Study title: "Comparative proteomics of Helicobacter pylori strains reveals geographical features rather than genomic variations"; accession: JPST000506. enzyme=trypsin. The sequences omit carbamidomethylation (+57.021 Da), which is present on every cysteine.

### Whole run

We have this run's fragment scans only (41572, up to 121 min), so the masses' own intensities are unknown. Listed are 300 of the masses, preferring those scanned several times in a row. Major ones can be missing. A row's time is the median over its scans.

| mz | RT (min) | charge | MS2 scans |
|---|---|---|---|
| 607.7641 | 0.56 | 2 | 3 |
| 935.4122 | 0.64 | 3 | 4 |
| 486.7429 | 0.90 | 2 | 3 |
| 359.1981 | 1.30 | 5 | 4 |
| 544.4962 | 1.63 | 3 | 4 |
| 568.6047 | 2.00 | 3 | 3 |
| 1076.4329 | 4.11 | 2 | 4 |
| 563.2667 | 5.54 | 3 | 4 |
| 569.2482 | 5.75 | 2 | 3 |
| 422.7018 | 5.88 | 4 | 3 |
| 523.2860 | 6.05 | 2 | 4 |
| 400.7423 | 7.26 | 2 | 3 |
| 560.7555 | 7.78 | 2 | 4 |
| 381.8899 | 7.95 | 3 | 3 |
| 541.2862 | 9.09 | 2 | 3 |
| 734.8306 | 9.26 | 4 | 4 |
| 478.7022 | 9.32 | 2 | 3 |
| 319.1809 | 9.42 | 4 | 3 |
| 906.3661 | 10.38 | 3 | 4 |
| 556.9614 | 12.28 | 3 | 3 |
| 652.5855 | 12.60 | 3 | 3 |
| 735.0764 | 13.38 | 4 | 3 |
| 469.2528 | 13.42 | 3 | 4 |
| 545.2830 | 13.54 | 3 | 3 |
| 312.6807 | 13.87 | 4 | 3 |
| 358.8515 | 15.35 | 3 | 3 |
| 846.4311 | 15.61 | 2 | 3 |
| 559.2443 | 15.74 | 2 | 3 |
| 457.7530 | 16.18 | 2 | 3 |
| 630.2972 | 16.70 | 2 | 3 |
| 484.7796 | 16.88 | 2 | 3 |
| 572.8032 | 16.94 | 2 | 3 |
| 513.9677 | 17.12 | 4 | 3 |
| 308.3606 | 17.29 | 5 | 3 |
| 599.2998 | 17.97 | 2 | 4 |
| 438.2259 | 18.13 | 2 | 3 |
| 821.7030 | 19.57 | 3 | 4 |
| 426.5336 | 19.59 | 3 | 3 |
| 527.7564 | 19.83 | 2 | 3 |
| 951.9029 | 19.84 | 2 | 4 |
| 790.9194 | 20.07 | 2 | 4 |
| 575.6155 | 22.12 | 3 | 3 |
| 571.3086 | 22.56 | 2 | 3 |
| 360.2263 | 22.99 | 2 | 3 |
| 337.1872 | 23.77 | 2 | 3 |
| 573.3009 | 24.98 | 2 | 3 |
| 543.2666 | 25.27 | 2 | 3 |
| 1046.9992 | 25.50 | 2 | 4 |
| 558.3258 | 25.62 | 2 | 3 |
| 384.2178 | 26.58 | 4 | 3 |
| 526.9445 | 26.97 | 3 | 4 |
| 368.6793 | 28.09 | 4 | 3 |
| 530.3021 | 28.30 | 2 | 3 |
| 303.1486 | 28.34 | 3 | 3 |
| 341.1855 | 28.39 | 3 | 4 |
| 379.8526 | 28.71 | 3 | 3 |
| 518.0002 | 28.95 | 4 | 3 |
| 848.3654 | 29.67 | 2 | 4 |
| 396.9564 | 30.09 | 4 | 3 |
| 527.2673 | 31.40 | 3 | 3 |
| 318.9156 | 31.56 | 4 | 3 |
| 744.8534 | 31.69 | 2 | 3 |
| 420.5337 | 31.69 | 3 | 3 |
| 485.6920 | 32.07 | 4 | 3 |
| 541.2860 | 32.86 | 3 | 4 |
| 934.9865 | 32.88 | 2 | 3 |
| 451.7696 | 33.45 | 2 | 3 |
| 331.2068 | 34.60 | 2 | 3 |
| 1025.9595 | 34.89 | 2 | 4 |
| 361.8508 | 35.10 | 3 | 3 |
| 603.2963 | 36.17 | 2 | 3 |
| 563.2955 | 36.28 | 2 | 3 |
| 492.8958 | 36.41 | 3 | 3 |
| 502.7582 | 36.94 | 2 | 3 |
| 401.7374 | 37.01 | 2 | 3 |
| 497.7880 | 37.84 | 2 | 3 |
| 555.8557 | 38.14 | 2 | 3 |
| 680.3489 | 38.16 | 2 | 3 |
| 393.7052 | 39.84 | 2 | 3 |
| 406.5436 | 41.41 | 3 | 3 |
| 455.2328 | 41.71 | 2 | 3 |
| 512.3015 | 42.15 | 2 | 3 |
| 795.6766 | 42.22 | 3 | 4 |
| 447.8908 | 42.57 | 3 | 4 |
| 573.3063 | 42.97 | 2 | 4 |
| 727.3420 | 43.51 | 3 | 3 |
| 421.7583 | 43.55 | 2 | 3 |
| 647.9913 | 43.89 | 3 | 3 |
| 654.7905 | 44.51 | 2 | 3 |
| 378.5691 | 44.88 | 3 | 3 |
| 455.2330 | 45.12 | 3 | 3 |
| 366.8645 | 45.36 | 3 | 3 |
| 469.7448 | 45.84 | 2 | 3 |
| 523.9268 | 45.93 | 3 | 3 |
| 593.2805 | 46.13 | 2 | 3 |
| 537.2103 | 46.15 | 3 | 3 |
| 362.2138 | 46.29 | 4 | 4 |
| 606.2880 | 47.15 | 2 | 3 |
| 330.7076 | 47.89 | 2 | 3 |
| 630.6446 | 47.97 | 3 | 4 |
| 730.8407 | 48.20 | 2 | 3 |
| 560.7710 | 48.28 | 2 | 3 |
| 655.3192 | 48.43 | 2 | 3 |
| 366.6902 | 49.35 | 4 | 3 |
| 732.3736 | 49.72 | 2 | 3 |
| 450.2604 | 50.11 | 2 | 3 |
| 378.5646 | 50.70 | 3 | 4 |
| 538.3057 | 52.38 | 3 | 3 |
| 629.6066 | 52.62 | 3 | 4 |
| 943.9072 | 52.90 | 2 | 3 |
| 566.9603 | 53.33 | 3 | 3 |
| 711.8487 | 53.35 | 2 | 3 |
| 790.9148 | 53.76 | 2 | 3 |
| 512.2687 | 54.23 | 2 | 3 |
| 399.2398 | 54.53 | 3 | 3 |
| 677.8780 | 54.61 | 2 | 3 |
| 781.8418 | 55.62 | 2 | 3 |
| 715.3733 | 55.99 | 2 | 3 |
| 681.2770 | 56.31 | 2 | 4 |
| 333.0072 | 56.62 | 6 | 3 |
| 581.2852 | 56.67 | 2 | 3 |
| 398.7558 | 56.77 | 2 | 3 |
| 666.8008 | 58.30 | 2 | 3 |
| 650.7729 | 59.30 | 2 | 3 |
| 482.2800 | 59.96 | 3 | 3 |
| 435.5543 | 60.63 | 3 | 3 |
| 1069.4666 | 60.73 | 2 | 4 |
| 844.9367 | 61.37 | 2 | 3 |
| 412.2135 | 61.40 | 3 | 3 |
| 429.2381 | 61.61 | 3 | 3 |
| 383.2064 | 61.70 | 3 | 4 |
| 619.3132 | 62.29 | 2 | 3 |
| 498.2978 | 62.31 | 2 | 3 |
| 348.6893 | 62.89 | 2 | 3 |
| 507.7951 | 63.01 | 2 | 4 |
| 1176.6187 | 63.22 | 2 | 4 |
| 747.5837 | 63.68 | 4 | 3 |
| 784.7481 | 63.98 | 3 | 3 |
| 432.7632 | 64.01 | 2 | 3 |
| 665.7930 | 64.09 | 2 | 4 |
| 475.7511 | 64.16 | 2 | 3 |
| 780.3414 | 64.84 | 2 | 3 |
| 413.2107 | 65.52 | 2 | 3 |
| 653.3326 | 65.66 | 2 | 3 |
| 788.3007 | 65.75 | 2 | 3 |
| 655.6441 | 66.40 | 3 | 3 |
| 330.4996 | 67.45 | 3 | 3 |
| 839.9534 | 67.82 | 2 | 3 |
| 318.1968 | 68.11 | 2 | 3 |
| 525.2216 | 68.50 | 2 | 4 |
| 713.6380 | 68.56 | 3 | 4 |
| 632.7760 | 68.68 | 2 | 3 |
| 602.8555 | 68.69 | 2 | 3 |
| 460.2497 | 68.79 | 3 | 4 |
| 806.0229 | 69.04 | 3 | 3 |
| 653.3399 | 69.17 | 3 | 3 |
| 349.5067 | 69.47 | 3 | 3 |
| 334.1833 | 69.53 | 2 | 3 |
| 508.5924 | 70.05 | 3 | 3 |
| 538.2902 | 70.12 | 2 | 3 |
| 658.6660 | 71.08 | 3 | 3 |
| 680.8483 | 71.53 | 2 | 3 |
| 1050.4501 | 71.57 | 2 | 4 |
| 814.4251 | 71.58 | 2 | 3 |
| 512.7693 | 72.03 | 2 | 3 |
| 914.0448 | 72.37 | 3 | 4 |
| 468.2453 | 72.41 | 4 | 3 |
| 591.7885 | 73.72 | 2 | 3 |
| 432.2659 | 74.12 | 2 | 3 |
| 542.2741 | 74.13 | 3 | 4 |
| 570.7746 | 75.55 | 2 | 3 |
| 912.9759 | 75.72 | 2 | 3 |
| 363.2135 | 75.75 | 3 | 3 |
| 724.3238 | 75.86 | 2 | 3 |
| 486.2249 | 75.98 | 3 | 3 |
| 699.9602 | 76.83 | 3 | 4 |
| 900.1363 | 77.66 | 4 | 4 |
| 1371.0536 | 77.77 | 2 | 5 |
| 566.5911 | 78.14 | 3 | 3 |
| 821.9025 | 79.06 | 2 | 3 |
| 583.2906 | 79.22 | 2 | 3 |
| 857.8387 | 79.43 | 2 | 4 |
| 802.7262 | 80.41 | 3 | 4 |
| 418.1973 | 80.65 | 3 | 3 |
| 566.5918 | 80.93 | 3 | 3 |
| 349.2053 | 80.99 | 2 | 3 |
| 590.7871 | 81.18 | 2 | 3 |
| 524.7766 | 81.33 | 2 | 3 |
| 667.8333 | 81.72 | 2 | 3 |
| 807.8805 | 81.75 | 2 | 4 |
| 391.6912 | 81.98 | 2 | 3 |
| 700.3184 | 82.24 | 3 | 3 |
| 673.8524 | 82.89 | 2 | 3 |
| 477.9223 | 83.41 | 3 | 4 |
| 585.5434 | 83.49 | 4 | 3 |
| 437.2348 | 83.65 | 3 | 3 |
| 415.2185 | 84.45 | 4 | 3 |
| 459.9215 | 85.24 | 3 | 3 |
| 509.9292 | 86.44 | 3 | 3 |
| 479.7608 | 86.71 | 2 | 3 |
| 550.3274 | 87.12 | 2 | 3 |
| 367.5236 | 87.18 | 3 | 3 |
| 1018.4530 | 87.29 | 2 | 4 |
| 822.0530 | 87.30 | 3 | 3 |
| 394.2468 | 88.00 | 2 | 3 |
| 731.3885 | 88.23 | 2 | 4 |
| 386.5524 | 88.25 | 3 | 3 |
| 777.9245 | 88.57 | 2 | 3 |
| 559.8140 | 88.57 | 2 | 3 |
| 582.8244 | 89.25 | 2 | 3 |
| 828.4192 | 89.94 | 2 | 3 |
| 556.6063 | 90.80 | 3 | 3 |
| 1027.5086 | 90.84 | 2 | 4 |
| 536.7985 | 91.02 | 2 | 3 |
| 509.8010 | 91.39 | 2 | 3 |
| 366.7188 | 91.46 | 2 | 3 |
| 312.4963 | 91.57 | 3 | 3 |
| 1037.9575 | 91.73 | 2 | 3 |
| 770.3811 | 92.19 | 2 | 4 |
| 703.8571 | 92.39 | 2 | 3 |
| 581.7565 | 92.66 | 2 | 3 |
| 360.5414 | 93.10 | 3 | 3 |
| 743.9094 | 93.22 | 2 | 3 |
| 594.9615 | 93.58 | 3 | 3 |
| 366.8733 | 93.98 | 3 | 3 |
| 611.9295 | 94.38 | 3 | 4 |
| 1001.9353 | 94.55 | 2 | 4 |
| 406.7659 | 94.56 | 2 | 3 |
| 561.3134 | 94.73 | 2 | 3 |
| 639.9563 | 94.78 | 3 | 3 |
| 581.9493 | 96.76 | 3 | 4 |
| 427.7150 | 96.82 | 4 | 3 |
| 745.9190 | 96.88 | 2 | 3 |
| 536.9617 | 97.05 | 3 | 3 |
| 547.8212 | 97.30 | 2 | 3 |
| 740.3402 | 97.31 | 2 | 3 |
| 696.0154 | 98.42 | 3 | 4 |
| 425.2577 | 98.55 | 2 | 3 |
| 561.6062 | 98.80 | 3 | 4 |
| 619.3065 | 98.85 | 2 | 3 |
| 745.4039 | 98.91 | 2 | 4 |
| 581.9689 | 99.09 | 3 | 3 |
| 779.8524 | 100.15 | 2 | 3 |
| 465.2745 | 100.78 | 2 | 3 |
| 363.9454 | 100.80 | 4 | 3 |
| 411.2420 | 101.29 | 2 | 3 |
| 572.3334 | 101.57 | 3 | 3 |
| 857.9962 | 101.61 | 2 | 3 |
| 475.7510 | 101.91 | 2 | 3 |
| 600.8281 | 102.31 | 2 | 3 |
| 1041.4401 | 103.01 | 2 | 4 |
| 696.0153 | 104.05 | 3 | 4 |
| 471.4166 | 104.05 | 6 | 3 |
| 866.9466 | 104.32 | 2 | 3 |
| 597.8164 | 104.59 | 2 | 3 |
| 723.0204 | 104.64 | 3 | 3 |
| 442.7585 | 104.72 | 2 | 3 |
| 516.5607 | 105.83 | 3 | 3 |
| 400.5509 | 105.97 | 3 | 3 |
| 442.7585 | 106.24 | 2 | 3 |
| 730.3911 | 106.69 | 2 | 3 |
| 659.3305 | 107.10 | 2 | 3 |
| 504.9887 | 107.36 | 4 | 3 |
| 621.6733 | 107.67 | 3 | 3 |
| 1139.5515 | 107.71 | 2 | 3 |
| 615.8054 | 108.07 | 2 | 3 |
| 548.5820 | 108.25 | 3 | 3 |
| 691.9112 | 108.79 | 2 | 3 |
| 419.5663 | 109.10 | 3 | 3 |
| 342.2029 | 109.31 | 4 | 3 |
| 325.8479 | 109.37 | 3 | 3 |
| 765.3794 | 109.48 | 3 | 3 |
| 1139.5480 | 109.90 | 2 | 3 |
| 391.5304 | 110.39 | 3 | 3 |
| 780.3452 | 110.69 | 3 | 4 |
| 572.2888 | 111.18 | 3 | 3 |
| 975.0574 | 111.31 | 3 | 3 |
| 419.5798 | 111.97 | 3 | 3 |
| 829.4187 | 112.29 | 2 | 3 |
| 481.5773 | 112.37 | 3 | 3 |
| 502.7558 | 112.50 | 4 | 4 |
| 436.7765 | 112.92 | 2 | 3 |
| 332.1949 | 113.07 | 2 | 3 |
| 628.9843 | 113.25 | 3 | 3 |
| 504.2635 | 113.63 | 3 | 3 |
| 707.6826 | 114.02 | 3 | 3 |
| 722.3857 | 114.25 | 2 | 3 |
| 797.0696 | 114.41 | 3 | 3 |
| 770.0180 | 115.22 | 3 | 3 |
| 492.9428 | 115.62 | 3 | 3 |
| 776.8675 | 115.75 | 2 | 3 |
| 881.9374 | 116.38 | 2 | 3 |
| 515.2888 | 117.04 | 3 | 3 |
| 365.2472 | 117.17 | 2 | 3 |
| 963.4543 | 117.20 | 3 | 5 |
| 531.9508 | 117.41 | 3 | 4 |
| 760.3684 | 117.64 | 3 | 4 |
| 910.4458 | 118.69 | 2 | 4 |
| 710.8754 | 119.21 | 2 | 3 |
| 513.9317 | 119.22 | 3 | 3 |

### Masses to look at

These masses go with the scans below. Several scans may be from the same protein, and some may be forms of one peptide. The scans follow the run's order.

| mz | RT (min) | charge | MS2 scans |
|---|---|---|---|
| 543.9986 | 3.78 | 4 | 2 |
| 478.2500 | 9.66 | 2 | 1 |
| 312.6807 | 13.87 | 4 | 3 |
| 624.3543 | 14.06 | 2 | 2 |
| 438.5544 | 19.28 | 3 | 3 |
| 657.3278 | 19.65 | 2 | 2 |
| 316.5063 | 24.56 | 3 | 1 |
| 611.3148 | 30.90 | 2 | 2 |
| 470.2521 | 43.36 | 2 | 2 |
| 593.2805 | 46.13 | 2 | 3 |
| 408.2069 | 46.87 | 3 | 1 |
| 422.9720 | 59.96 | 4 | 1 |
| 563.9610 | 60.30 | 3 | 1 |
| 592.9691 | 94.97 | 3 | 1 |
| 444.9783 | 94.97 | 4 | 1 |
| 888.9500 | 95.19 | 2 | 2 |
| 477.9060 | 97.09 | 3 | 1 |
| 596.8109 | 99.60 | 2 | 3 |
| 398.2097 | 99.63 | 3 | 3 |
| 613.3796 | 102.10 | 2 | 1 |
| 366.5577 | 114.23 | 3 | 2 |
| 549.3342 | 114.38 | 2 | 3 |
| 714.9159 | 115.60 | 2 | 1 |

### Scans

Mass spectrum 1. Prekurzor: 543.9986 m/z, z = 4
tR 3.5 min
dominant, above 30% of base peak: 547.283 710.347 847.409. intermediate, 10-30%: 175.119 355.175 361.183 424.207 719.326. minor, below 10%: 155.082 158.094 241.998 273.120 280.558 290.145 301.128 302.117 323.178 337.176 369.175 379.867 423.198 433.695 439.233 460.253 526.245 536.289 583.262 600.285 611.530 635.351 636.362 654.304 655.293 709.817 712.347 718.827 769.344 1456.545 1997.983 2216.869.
Peak assignments:
  155.082 b2
  158.094 y1-17
  175.119 y1
  273.120 y2-17
  290.145 y2
  301.128 int. HY
  302.117 b3
  361.183 y3
  369.175 b7(2+)
  423.198 b5-64
  424.207 y7(2+)
  433.695 b8(2+)
  460.253 y4
  547.283 y5
  583.262 b6-17
  600.285 b6
  654.304 y12(2+)
  709.817 y13-18(2+)
  710.347 y6
  718.827 y13(2+)
  719.326 b7-18
  847.409 y7
Peptide candidates:
1) PGM[Oxidation]GQLHEGSNTTHYSVADR (confidence 0.99)

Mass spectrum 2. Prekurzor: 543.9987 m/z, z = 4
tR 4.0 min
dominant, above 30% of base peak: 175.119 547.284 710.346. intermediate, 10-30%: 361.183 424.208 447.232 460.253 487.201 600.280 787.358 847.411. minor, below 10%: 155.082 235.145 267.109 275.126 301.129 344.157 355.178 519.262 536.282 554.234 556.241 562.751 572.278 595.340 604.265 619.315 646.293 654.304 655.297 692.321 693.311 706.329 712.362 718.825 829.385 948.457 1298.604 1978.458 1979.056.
Same precursor as scan 1. Shared peaks include scan 1's y3, y4, y5, y6, y7, y7(2+), y12(2+) and y13(2+).
Peak assignments:
  155.082 b2
  175.119 y1
  267.109 int. HE
  301.129 int. HY
  344.157 y3-17
  361.183 y3
  424.208 y7(2+)
  460.253 y4
  487.201 b5
  536.282 b6-64
  547.284 y5
  554.234 b11-17(2+)
  562.751 b11(2+)
  600.280 b6
  604.265 b12-18(2+)
  654.304 y12(2+)
  693.311 y6-17
  710.346 y6
  718.825 y13(2+)
  787.358 y14(2+)
  829.385 y7-18
  847.411 y7
  948.457 y8
Peptide candidates:
1) PGM[Oxidation]GQLHEGSNTTHYSVADR (confidence 0.99)

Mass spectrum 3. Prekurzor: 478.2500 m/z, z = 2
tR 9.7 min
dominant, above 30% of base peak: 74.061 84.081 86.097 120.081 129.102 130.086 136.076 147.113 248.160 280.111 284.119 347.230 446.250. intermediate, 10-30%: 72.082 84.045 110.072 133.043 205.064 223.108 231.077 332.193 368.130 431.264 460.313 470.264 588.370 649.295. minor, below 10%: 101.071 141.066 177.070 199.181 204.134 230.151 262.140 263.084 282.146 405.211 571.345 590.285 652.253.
Peak assignments:
  72.082 V immonium
  74.061 T immonium
  84.045 Q-17 immonium
  84.081 K-17 immonium
  86.097 L/I immonium
  101.071 Q immonium
  129.102 y1-18
  130.086 y1-17
  136.076 Y immonium
  141.066 b2-64
  147.113 y1
  177.070 a2
  205.064 b2
  230.151 y2-18
  248.160 y2
  347.230 y3
  368.130 b3
  405.211 int. YQI
  446.250 p-64(2+)
  460.313 y4
  571.345 y5-17
  588.370 y5
Peptide candidates:
1) M[Oxidation]GYQIVTK (confidence 0.99)

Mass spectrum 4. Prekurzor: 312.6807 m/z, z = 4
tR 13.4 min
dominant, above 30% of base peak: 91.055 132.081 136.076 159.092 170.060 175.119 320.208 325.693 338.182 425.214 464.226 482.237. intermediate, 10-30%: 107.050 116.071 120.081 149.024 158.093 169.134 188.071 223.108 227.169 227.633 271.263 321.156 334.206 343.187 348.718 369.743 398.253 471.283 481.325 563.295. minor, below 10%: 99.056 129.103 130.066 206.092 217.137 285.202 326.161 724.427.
Peak assignments:
  136.076 Y immonium
  158.093 y1-17
  159.092 W immonium
  175.119 y1
  227.633 b3-17(2+)
  285.202 int. RK
  321.156 y2-17
  325.693 b5-17(2+)
  326.161 b2-17
  334.206 b5(2+)
  338.182 y2
  343.187 b2
  425.214 y3
  464.226 y4-18
  471.283 b3
  481.325 int. RKPV
  482.237 y4
  563.295 y5-18
Peptide candidates:
1) WRKPVVGSYR (confidence 0.99)

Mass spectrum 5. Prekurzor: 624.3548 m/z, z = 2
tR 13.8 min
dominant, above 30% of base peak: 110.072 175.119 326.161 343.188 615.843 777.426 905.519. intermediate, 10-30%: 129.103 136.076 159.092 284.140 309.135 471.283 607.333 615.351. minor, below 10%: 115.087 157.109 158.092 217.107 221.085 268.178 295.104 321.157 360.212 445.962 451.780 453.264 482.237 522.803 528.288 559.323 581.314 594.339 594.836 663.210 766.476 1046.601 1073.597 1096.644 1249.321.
Same neutral mass as scan 4, at another charge and at about the same time. Recurring here: that scan's b2, b3, y1 and y4.
Peak assignments:
  136.076 Y immonium
  157.109 y1-18
  158.092 y1-17
  159.092 W immonium
  175.119 y1
  321.157 y2-17
  326.161 b2-17
  343.188 b2
  453.264 y8(2+)
  471.283 b3
  482.237 y4
  522.803 y9-17(2+)
  528.288 b9-18(2+)
  615.351 p-18(2+)
  615.843 p-17(2+)
  766.476 b6
  777.426 y7
  905.519 y8
  1073.597 b9
Peptide candidates:
1) WRKPVVGSYR (confidence 0.99)

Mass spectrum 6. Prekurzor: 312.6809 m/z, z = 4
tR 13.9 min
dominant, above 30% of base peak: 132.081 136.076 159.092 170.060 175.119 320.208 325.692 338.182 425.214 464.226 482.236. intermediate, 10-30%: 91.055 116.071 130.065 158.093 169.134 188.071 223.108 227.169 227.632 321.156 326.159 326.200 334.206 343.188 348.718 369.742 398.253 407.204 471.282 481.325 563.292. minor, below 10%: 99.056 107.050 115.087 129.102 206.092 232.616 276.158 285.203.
The same neutral mass as scan 5, at another charge and at about the same time. The peaks in common include scan 5's b2, b3, y1 and y4.
Peak assignments:
  136.076 Y immonium
  158.093 y1-17
  159.092 W immonium
  175.119 y1
  227.632 b3-17(2+)
  232.616 y4-18(2+)
  276.158 b4-17(2+)
  285.203 int. RK
  321.156 y2-17
  325.692 b5-17(2+)
  326.159 b2-17
  334.206 b5(2+)
  338.182 y2
  343.188 b2
  407.204 y3-18
  425.214 y3
  464.226 y4-18
  471.282 b3
  481.325 int. RKPV
  482.236 y4
  563.292 y5-18
Peptide candidates:
1) WRKPVVGSYR (confidence 0.99)

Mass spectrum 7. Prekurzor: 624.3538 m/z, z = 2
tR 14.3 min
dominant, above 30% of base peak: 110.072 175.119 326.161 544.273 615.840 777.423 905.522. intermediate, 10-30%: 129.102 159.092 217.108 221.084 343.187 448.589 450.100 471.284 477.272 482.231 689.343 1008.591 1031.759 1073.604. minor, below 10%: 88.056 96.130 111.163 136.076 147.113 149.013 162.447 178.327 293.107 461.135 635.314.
The same neutral mass as scan 4, at another charge. Shared peaks include scan 4's b2, b3, y1 and y4.
Peak assignments:
  136.076 Y immonium
  159.092 W immonium
  175.119 y1
  326.161 b2-17
  343.187 b2
  471.284 b3
  482.231 y4
  615.840 p-17(2+)
  777.423 y7
  905.522 y8
  1073.604 b9
Peptide candidates:
1) WRKPVVGSYR (confidence 0.90)

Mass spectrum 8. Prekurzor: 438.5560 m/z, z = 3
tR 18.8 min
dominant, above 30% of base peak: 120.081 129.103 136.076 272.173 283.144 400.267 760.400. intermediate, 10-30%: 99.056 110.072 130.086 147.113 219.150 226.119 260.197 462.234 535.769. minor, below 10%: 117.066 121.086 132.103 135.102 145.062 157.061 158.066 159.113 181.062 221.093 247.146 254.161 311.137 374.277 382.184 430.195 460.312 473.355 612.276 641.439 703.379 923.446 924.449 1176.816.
Peak assignments:
  117.066 a2
  120.081 F immonium
  121.086 F immonium+i
  129.103 y1-18
  130.086 y1-17
  136.076 Y immonium
  145.062 b2
  147.113 y1
  219.150 int. VF-28
  221.093 int. YG
  226.119 b3-18
  247.146 int. VF
  254.161 int. PR
  283.144 int. FY-28
  311.137 int. FY
  400.267 y3
  462.234 y8(2+)
  535.769 y9(2+)
  703.379 y6
  760.400 y7
  923.446 y8
  924.449 y8+i
Peptide candidates:
1) GSVFYGSTDPRK (confidence 0.99)

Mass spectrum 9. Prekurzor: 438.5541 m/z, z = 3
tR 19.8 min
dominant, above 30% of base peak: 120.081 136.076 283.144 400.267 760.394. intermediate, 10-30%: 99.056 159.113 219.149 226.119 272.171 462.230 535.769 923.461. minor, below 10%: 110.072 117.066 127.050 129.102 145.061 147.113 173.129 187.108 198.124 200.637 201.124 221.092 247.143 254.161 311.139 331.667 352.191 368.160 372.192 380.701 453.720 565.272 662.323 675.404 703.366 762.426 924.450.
Same precursor as scan 8. Shared peaks include that scan's b2, y1, y3, y7, y8, y8(2+) and y9(2+).
Peak assignments:
  117.066 a2
  120.081 F immonium
  127.050 b2-18
  129.102 y1-18
  136.076 Y immonium
  145.061 b2
  147.113 y1
  159.113 int. SV-28
  187.108 int. SV
  200.637 y3(2+)
  219.149 int. VF-28
  221.092 int. YG
  226.119 b3-18
  247.143 int. VF
  254.161 int. PR
  283.144 int. FY-28
  311.139 int. FY
  352.191 y6(2+)
  368.160 int. FYG
  372.192 y7-17(2+)
  380.701 y7(2+)
  400.267 y3
  453.720 y8-17(2+)
  462.230 y8(2+)
  535.769 y9(2+)
  760.394 y7
  923.461 y8
Peptide candidates:
1) GSVFYGSTDPRK (confidence 0.99)

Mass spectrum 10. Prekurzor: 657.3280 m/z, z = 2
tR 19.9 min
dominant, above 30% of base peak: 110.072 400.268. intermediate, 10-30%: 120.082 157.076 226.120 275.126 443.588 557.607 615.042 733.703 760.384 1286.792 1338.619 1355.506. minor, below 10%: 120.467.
Peak assignments:
  120.082 F immonium
  226.120 b3-18
  400.268 y3
  760.384 y7
Peptide candidates:
1) GSVFYGSTDPRK (confidence 0.60)

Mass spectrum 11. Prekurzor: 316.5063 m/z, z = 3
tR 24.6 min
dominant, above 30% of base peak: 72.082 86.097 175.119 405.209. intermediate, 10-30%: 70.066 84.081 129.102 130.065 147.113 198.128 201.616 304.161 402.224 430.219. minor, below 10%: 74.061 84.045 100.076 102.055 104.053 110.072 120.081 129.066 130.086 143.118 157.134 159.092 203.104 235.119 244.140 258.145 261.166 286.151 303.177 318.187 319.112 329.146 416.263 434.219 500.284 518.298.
Peak assignments:
  74.061 T immonium
  84.045 E-18 immonium
  86.097 L/I immonium
  102.055 E immonium
  159.092 W immonium
  175.119 y1
  244.140 b2
  286.151 y2-18
  304.161 y2
  402.224 a3
  405.209 y3
  430.219 b3
  500.284 y4-18
  518.298 y4
Peptide candidates:
1) RSWLTER (confidence 0.98)

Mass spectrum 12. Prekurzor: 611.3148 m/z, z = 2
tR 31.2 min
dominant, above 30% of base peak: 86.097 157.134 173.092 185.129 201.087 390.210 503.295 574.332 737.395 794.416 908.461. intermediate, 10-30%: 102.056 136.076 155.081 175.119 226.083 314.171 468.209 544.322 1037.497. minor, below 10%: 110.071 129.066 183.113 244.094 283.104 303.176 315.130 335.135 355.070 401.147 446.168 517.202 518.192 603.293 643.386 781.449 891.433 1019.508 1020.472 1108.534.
Peak assignments:
  86.097 L/I immonium
  102.056 E immonium
  136.076 Y immonium
  157.134 a2
  173.092 int. AE-28
  175.119 y1
  185.129 b2
  201.087 int. AE
  226.083 int. EN-18
  244.094 int. EN
  303.176 y2
  314.171 b3
  315.130 int. AEN
  335.135 int. NGY
  390.210 y3
  468.209 b5-17
  503.295 y4
  574.332 y5
  737.395 y6
  794.416 y7
  891.433 y8-17
  908.461 y8
  1020.472 y9-17
  1037.497 y9
  1108.534 y10
Peptide candidates:
1) LAENGYAISQR (confidence 0.99)

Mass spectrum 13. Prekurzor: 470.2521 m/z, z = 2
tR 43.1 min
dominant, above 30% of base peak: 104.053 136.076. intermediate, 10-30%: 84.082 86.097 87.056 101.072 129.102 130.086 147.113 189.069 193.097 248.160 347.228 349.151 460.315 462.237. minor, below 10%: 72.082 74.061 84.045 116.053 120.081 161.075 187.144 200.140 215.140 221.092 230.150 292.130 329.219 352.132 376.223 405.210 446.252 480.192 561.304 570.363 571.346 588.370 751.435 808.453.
Relative to scan 3, the neutral mass is about 16.00 Da lighter. Shared peaks include scan 3's y1, y2, y3, y4 and y5. Moved by the same mass: scan 3's b2 to 189.069, b3 to 352.132.
Peak assignments:
  72.082 V immonium
  74.061 T immonium
  84.045 Q-17 immonium
  84.082 K-17 immonium
  86.097 L/I immonium
  101.072 Q immonium
  104.053 M immonium
  129.102 y1-18
  130.086 y1-17
  136.076 Y immonium
  147.113 y1
  161.075 a2
  189.069 b2
  193.097 int. GY-28
  221.092 int. GY
  230.150 y2-18
  248.160 y2
  292.130 int. YQ
  329.219 y3-18
  347.228 y3
  349.151 int. GYQ
  352.132 b3
  376.223 y6(2+)
  405.210 int. YQI
  460.315 y4
  462.237 int. GYQI
  480.192 b4
  570.363 y5-18
  571.346 y5-17
  588.370 y5
  751.435 y6
  808.453 y7
Peptide candidates:
1) MGYQIVTK (confidence 0.99)

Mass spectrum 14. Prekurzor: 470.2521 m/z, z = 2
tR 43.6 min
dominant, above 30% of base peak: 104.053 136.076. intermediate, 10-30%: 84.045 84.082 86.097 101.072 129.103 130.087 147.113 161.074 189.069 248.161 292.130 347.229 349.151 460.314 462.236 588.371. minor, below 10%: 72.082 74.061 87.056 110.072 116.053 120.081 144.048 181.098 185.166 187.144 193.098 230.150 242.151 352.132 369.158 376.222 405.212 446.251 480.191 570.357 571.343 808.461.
The same precursor as scan 13. The peaks in common include scan 13's b4, y1, y2, y3, y4, y5, y6(2+) and y7.
Peak assignments:
  72.082 V immonium
  74.061 T immonium
  84.045 Q-17 immonium
  84.082 K-17 immonium
  86.097 L/I immonium
  101.072 Q immonium
  104.053 M immonium
  129.103 y1-18
  130.087 y1-17
  136.076 Y immonium
  147.113 y1
  161.074 a2
  189.069 b2
  230.150 y2-18
  242.151 int. QI
  248.161 y2
  292.130 int. YQ
  347.229 y3
  349.151 int. GYQ
  352.132 b3
  376.222 y6(2+)
  405.212 int. YQI
  460.314 y4
  462.236 int. GYQI
  480.191 b4
  570.357 y5-18
  571.343 y5-17
  588.371 y5
  808.461 y7
Peptide candidates:
1) MGYQIVTK (confidence 0.99)

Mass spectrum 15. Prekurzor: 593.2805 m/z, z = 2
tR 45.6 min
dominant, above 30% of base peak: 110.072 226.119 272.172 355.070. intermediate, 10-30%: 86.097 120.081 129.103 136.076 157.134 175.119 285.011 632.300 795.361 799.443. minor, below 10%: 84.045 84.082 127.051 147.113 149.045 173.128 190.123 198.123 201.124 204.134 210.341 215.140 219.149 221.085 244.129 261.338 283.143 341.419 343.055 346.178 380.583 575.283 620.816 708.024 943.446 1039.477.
Compared with scan 9, the neutral mass is about 128.09 Da lighter. Moved by the same mass: that scan's y3 to 272.172 (y2 here), y7 to 632.300 (y6 here), y8 to 795.361 (y7 here).
Peak assignments:
  120.081 F immonium
  127.051 b2-18
  136.076 Y immonium
  175.119 y1
  226.119 b3-18
  244.129 b3
  272.172 y2
  575.283 y5
  632.300 y6
  795.361 y7
Peptide candidates:
1) GSVFYGSTDPR (confidence 0.99)

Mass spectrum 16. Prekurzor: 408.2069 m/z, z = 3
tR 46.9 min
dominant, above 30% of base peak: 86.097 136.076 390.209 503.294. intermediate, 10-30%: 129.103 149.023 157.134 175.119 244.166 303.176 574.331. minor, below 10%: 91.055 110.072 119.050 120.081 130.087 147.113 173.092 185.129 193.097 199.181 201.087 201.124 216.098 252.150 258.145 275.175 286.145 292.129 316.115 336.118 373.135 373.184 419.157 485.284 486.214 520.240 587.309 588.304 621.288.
Relative to scan 12, the neutral mass is about 0.98 Da heavier. Shared peaks include scan 12's b2, y1, y2, y3, y4 and y5.
Peak assignments:
  86.097 L/I immonium
  136.076 Y immonium
  157.134 a2
  173.092 int. AE-28
  175.119 y1
  185.129 b2
  201.087 int. AE
  201.124 int. IS
  216.098 int. SQ
  252.150 y4(2+)
  292.129 int. GYA
  303.176 y2
  316.115 int. AEN[Deamidated]
  336.118 int. N[Deamidated]GY
  373.135 int. AEN[Deamidated]G
  373.184 y3-17
  390.209 y3
  485.284 y4-18
  503.294 y4
  574.331 y5
Peptide candidates:
1) LAEN[Deamidated]GYAISQR (confidence 0.95)

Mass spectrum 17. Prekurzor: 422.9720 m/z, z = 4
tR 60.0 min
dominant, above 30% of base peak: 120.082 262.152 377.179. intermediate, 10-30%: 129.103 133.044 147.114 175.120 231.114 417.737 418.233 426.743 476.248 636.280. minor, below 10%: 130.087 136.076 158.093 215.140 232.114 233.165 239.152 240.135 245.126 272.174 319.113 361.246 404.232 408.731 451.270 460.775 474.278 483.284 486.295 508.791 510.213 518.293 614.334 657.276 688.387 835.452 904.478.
Peak assignments:
  120.082 F immonium
  133.044 C(cam) immonium
  158.093 y1-17
  175.120 y1
  215.140 int. TL
  239.152 b2-18
  240.135 b2-17
  245.126 y2-17
  262.152 y2
  377.179 y3
  417.737 b7-18(2+)
  418.233 b7-17(2+)
  426.743 b7(2+)
  474.278 b8-18(2+)
  476.248 y4
  483.284 b8(2+)
  636.280 y5
  688.387 b6-17
  835.452 b7-17
Peptide candidates:
1) QKPHTLFISCVDSR via the M+1 peak (confidence 0.99)

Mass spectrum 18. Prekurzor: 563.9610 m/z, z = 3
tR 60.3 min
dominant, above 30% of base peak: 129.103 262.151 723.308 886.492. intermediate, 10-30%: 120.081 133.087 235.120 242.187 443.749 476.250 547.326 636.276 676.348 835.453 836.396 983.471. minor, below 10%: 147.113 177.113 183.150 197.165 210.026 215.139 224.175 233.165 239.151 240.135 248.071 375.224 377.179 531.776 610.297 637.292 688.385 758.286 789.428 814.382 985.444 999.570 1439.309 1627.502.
Peak assignments:
  120.081 b2-18(2+)
  215.139 int. TL
  235.120 int. PH
  239.151 b2-18
  240.135 b2-17
  248.071 int. SC
  262.151 y2
  377.179 y3
  476.250 y4
  636.276 y5
  688.385 b6-17
  723.308 y6
  835.453 b7-17
  836.396 y7
  983.471 y8
Peptide candidates:
1) QKPHTLFISCVDSR via the M+2 peak (confidence 0.99)

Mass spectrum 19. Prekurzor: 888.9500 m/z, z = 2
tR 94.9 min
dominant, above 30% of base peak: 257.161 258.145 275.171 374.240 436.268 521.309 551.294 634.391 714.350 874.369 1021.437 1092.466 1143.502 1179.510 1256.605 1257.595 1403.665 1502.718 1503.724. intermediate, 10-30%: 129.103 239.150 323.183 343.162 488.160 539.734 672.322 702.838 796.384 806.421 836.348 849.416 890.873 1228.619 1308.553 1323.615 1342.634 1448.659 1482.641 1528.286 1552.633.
Peak assignments:
  129.103 y1-18
  257.161 y2-18
  258.145 y2-17
  275.171 y2
  323.183 b3
  374.240 y3
  436.268 b4
  521.309 y4
  551.294 b5
  634.391 y5
  714.350 b6
  796.384 y13(2+)
  1143.502 b10
  1256.605 b11
  1323.615 y11-18
  1403.665 b12
  1502.718 b13
  1503.724 b13+i
Peptide candidates:
1) KGHLDYQEGDLFVQK (confidence 0.99)

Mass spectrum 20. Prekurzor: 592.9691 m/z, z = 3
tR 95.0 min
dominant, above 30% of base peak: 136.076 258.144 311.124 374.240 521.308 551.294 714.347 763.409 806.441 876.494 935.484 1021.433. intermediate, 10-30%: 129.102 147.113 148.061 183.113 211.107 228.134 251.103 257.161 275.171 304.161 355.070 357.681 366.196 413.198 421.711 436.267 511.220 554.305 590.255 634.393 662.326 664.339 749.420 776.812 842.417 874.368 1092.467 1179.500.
The same neutral mass as scan 19, at another charge and at about the same time. The peaks in common include that scan's b4, b5, y2, y3, y4 and y5.
Peak assignments:
  129.102 y1-18
  136.076 Y immonium
  147.113 y1
  257.161 y2-18
  258.144 y2-17
  275.171 y2
  357.681 b6(2+)
  374.240 y3
  413.198 b7-17(2+)
  421.711 b7(2+)
  436.267 b4
  521.308 y4
  551.294 b5
  634.393 y5
  749.420 y6
  806.441 y7
  842.417 b7
  935.484 y8
Peptide candidates:
1) KGHLDYQEGDLFVQK (confidence 0.99)
Looks chimeric with: LNDEESAFCCHLER/3 at m/z 593.92, with b2 228.134, y2 304.161, y4 554.305, y6 874.368, y7 1021.433, y8 1092.467, y9 1179.500

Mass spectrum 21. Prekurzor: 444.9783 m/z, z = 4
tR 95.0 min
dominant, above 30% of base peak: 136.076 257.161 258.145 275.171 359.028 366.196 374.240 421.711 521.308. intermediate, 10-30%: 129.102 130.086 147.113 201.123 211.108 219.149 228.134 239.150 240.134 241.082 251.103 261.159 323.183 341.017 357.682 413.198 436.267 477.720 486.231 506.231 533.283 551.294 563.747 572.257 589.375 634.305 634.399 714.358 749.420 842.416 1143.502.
The same neutral mass as scan 19, at another charge and at about the same time. The peaks in common include scan 19's b4, b5, b6, b10, y2, y3, y4 and y5.
Peak assignments:
  129.102 y1-18
  130.086 y1-17
  136.076 Y immonium
  147.113 y1
  228.134 int. VQ
  257.161 y2-18
  258.145 y2-17
  261.159 y4(2+)
  275.171 y2
  323.183 b3
  357.682 b6(2+)
  374.240 y3
  413.198 b7-17(2+)
  421.711 b7(2+)
  436.267 b4
  477.720 b8-17(2+)
  486.231 b8(2+)
  506.231 b9-17(2+)
  521.308 y4
  533.283 b5-18
  551.294 b5
  563.747 b10-17(2+)
  572.257 b10(2+)
  634.399 y5
  714.358 b6
  749.420 y6
  842.416 b7
  1143.502 b10
Peptide candidates:
1) KGHLDYQEGDLFVQK (confidence 0.99)

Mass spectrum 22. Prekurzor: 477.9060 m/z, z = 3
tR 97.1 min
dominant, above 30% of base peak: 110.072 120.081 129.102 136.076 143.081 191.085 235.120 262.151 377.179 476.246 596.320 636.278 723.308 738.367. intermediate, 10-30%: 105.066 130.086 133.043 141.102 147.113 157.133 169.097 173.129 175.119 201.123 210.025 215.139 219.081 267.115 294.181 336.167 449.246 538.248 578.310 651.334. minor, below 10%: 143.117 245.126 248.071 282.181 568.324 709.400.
Peak assignments:
  110.072 H immonium
  120.081 F immonium
  133.043 C(cam) immonium
  173.129 int. IS-28
  175.119 y1
  201.123 int. IS
  215.139 int. TL
  235.120 b2
  245.126 y2-17
  248.071 int. SC
  262.151 y2
  336.167 b3
  377.179 y3
  449.246 b4
  476.246 y4
  568.324 a5
  578.310 b5-18
  596.320 b5
  636.278 y5
  709.400 b6
  723.308 y6
Peptide candidates:
1) PHTLFISCVDSR (confidence 0.99)

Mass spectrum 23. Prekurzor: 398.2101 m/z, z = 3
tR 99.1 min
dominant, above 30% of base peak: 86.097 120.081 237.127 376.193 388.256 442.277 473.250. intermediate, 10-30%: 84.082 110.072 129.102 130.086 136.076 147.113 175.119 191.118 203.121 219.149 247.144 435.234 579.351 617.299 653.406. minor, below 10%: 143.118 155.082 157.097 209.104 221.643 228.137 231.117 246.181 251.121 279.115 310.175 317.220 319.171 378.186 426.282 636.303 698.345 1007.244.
Peak assignments:
  120.081 F immonium
  129.102 int. VG-28
  155.082 int. PG
  157.097 int. VG
  175.119 y1
  203.121 int. MV-28
  219.149 a2
  231.117 int. MV
  237.127 y5(2+)
  247.144 b2
  251.121 int. FM-28
  279.115 int. FM
  319.171 y3
  376.193 y4
  378.186 b3
  473.250 y5
  617.299 y7
Peptide candidates:
1) VFMVVGSPGGSR (confidence 0.99)

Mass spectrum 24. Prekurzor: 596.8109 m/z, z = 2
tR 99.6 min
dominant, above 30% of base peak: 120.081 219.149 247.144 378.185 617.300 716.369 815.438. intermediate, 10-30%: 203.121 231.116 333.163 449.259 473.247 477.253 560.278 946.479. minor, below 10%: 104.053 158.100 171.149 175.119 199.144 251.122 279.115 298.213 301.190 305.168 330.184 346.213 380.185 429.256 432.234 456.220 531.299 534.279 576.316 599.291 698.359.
Same neutral mass as scan 23, at another charge and at about the same time. The peaks in common include that scan's b2, b3, y1, y5 and y7.
Peak assignments:
  104.053 M immonium
  120.081 F immonium
  171.149 int. VV-28
  175.119 y1
  199.144 int. VV
  203.121 int. MV-28
  219.149 a2
  231.116 int. MV
  247.144 b2
  251.122 int. FM-28
  279.115 int. FM
  330.184 int. MVV
  378.185 b3
  449.259 a4
  456.220 y5-17
  473.247 y5
  477.253 b4
  560.278 y6
  576.316 b5
  599.291 y7-18
  617.300 y7
  698.359 y8-18
  716.369 y8
  815.438 y9
  946.479 y10
Peptide candidates:
1) VFMVVGSPGGSR (confidence 0.99)

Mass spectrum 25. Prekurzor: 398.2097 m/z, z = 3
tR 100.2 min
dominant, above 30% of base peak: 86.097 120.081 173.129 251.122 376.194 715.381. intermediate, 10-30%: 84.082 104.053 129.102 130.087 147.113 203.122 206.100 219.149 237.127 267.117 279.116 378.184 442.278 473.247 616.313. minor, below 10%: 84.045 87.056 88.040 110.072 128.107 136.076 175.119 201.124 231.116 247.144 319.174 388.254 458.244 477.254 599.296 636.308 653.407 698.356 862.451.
The same neutral mass as scan 24, at another charge. Shared peaks include that scan's b2, b3, b4, y1 and y5.
Peak assignments:
  104.053 M immonium
  120.081 F immonium
  175.119 y1
  219.149 a2
  237.127 y5(2+)
  247.144 b2
  319.174 y3
  376.194 y4
  378.184 b3
  473.247 y5
  477.254 b4
  698.356 y8-18
Peptide candidates:
1) VFMVVGSPGGSR (confidence 0.99)

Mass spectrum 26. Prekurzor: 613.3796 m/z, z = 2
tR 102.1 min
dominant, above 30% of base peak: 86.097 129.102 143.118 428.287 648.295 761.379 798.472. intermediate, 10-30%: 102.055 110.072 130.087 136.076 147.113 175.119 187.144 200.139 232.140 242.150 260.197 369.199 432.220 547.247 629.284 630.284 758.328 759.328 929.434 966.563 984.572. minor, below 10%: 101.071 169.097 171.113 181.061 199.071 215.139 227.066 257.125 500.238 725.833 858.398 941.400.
Peak assignments:
  86.097 L/I immonium
  101.071 Q immonium
  129.102 y1-18
  130.087 y1-17
  147.113 y1
  260.197 y2
  428.287 y4
  798.472 b7
  966.563 b9
  984.572 y9
Peptide candidates:
1) KLSQLIDPAIK (confidence 0.90)
Looks chimeric with: EDASM[Oxidation]NLEAVEEMHGR/3 at m/z 611.93, with y1 175.119, y2 232.140, y3 369.199, y4 500.238, y5 629.284, y6 758.328

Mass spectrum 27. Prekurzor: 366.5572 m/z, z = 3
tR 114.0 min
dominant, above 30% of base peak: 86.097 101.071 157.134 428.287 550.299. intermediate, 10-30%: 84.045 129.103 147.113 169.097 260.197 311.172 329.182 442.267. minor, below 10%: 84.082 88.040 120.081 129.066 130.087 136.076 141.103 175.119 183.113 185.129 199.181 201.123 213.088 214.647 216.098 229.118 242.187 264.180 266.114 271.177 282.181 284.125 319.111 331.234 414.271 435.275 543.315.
Compared with scan 26, the neutral mass is about 128.09 Da lighter. Recurring here: that scan's y1, y2 and y4.
Peak assignments:
  84.045 Q-17 immonium
  84.082 K-17 immonium
  86.097 L/I immonium
  88.040 D immonium
  101.071 Q immonium
  129.103 y1-18
  130.087 y1-17
  141.103 int. PA-28
  147.113 y1
  157.134 int. AI-28
  169.097 int. PA
  183.113 b2-18
  185.129 int. AI
  201.123 b2
  213.088 int. DP
  214.647 y4(2+)
  216.098 int. SQ
  229.118 int. ID
  242.187 y2-18
  260.197 y2
  282.181 int. PAI
  284.125 int. DPA
  311.172 b3-18
  329.182 b3
  331.234 y3
  414.271 a4
  428.287 y4
  442.267 b4
  543.315 y5
Peptide candidates:
1) LSQLIDPAIK (confidence 0.99)

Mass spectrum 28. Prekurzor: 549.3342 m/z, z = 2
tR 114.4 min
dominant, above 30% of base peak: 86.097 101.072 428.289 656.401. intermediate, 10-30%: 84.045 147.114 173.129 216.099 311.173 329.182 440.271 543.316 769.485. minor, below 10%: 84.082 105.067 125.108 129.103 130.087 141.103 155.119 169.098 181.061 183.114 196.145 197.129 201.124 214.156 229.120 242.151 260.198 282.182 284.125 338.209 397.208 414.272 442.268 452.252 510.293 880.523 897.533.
The same neutral mass as scan 27, in a different charge state and at about the same time. Shared peaks include scan 27's b2, b3, b4, y1, y2, y4 and y5.
Peak assignments:
  84.045 Q-17 immonium
  84.082 K-17 immonium
  86.097 L/I immonium
  101.072 Q immonium
  129.103 y1-18
  130.087 y1-17
  141.103 int. PA-28
  147.114 y1
  169.098 int. PA
  173.129 a2
  183.114 b2-18
  201.124 b2
  214.156 int. QL-28
  216.099 int. SQ
  229.120 int. ID
  242.151 int. QL
  260.198 y2
  282.182 int. PAI
  284.125 int. DPA
  311.173 b3-18
  329.182 b3
  397.208 int. IDPA
  414.272 a4
  428.289 y4
  440.271 y8-18(2+)
  442.268 b4
  543.316 y5
  656.401 y6
  769.485 y7
  880.523 y8-17
Peptide candidates:
1) LSQLIDPAIK (confidence 0.99)

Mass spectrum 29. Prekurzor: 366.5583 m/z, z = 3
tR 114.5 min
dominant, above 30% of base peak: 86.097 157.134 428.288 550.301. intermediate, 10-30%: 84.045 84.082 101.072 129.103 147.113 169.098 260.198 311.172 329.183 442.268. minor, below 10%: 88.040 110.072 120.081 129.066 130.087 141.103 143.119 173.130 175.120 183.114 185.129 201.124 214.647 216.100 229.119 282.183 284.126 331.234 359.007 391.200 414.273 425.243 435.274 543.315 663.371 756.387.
The same neutral mass as scan 28, at another charge and at about the same time. Recurring here: that scan's b2, b3, b4, y1, y2, y4 and y5.
Peak assignments:
  84.045 Q-17 immonium
  84.082 K-17 immonium
  86.097 L/I immonium
  88.040 D immonium
  101.072 Q immonium
  129.103 y1-18
  130.087 y1-17
  141.103 int. PA-28
  147.113 y1
  157.134 int. AI-28
  169.098 int. PA
  173.130 a2
  183.114 b2-18
  185.129 int. AI
  201.124 b2
  214.647 y4(2+)
  216.100 int. SQ
  229.119 int. ID
  260.198 y2
  282.183 int. PAI
  284.126 int. DPA
  311.172 b3-18
  329.183 b3
  331.234 y3
  414.273 a4
  425.243 b4-17
  428.288 y4
  442.268 b4
  543.315 y5
Peptide candidates:
1) LSQLIDPAIK (confidence 0.99)

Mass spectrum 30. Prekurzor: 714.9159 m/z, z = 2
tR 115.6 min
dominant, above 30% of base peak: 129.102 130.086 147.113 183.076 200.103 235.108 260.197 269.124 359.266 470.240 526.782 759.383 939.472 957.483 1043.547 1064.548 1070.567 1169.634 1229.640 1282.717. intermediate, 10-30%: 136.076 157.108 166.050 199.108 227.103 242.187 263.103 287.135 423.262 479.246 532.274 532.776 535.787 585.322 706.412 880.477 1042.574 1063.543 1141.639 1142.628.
Peak assignments:
  129.102 y1-18
  130.086 y1-17
  147.113 y1
  199.108 int. PT
  242.187 y2-18
  260.197 y2
  359.266 y3
  470.240 b9-18(2+)
  479.246 b9(2+)
  526.782 b10-18(2+)
  535.787 b10(2+)
  585.322 b11(2+)
  759.383 b7
  939.472 b9-18
  957.483 b9
  1042.574 a10
  1070.567 b10
  1141.639 a11
  1169.634 b11
  1282.717 b12
Peptide candidates:
1) RPLSSMSPTIVLK (confidence 0.90)

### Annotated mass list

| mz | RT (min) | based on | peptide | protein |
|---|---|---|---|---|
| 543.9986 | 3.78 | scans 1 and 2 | PGM[Oxidation]GQLHEGSNTTHYSVADR | Glutathione hydrolase proenzyme (Q9F5N9) |
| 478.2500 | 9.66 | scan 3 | M[Oxidation]GYQIVTK | Glutathione hydrolase proenzyme (Q9F5N9) |
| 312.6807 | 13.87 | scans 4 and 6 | WRKPVVGSYR | Glutathione hydrolase proenzyme (Q9F5N9) |
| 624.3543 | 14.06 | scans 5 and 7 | WRKPVVGSYR | Glutathione hydrolase proenzyme (Q9F5N9) |
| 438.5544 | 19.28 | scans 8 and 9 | GSVFYGSTDPRK | Glutathione hydrolase proenzyme (Q9F5N9) |
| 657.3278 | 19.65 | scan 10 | GSVFYGSTDPRK (uncertain) | Glutathione hydrolase proenzyme (Q9F5N9), if the peptide is right |
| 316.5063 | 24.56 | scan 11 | RSWLTER | Carbonic anhydrase (A0AAE7DV63) |
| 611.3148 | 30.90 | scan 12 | LAENGYAISQR | Glutathione hydrolase proenzyme (Q9F5N9) |
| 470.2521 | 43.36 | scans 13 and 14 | MGYQIVTK | Glutathione hydrolase proenzyme (Q9F5N9) |
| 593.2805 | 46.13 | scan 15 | GSVFYGSTDPR | Glutathione hydrolase proenzyme (Q9F5N9) |
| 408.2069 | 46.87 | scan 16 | LAEN[Deamidated]GYAISQR | Glutathione hydrolase proenzyme (Q9F5N9) |
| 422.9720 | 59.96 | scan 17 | QKPHTLFISCVDSR via the M+1 peak | Carbonic anhydrase (A0AAE7DV63) |
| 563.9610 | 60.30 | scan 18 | QKPHTLFISCVDSR via the M+2 peak | Carbonic anhydrase (A0AAE7DV63) |
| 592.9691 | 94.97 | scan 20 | KGHLDYQEGDLFVQK | Glutathione hydrolase proenzyme (Q9F5N9) |
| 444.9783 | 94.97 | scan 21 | KGHLDYQEGDLFVQK | Glutathione hydrolase proenzyme (Q9F5N9) |
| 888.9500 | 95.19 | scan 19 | KGHLDYQEGDLFVQK | Glutathione hydrolase proenzyme (Q9F5N9) |
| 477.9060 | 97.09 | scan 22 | PHTLFISCVDSR | Carbonic anhydrase (A0AAE7DV63) |
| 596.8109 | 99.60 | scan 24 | VFMVVGSPGGSR | Glutathione hydrolase proenzyme (Q9F5N9) |
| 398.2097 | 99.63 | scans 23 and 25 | VFMVVGSPGGSR | Glutathione hydrolase proenzyme (Q9F5N9) |
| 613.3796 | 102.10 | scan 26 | KLSQLIDPAIK | Glutathione hydrolase proenzyme (Q9F5N9) |
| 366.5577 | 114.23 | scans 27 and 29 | LSQLIDPAIK | Glutathione hydrolase proenzyme (Q9F5N9) |
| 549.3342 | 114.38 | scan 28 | LSQLIDPAIK | Glutathione hydrolase proenzyme (Q9F5N9) |
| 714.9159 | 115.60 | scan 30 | RPLSSMSPTIVLK | Glutathione hydrolase proenzyme (Q9F5N9) |

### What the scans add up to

- Scans 1, 2, 3, 4, 5, 6, 7, 8, 9, 12, 13, 14, 15, 16, 19, 20, 21, 23, 24, 25, 26, 27, 28, 29 and 30: 11 peptides of Glutathione hydrolase proenzyme (Q9F5N9). These scans cover residues 154-175, 200-214, 263-272, 369-388, 448-460, 464-475, 530-537 and 554-565 of its 567 residues. Scan 10 may belong here too.
- Scans 11, 17, 18 and 22: 3 peptides of Carbonic anhydrase (HK440_00945, A0AAE7DV63). These scans cover residues 29-42 and 150-156 of its 221 residues.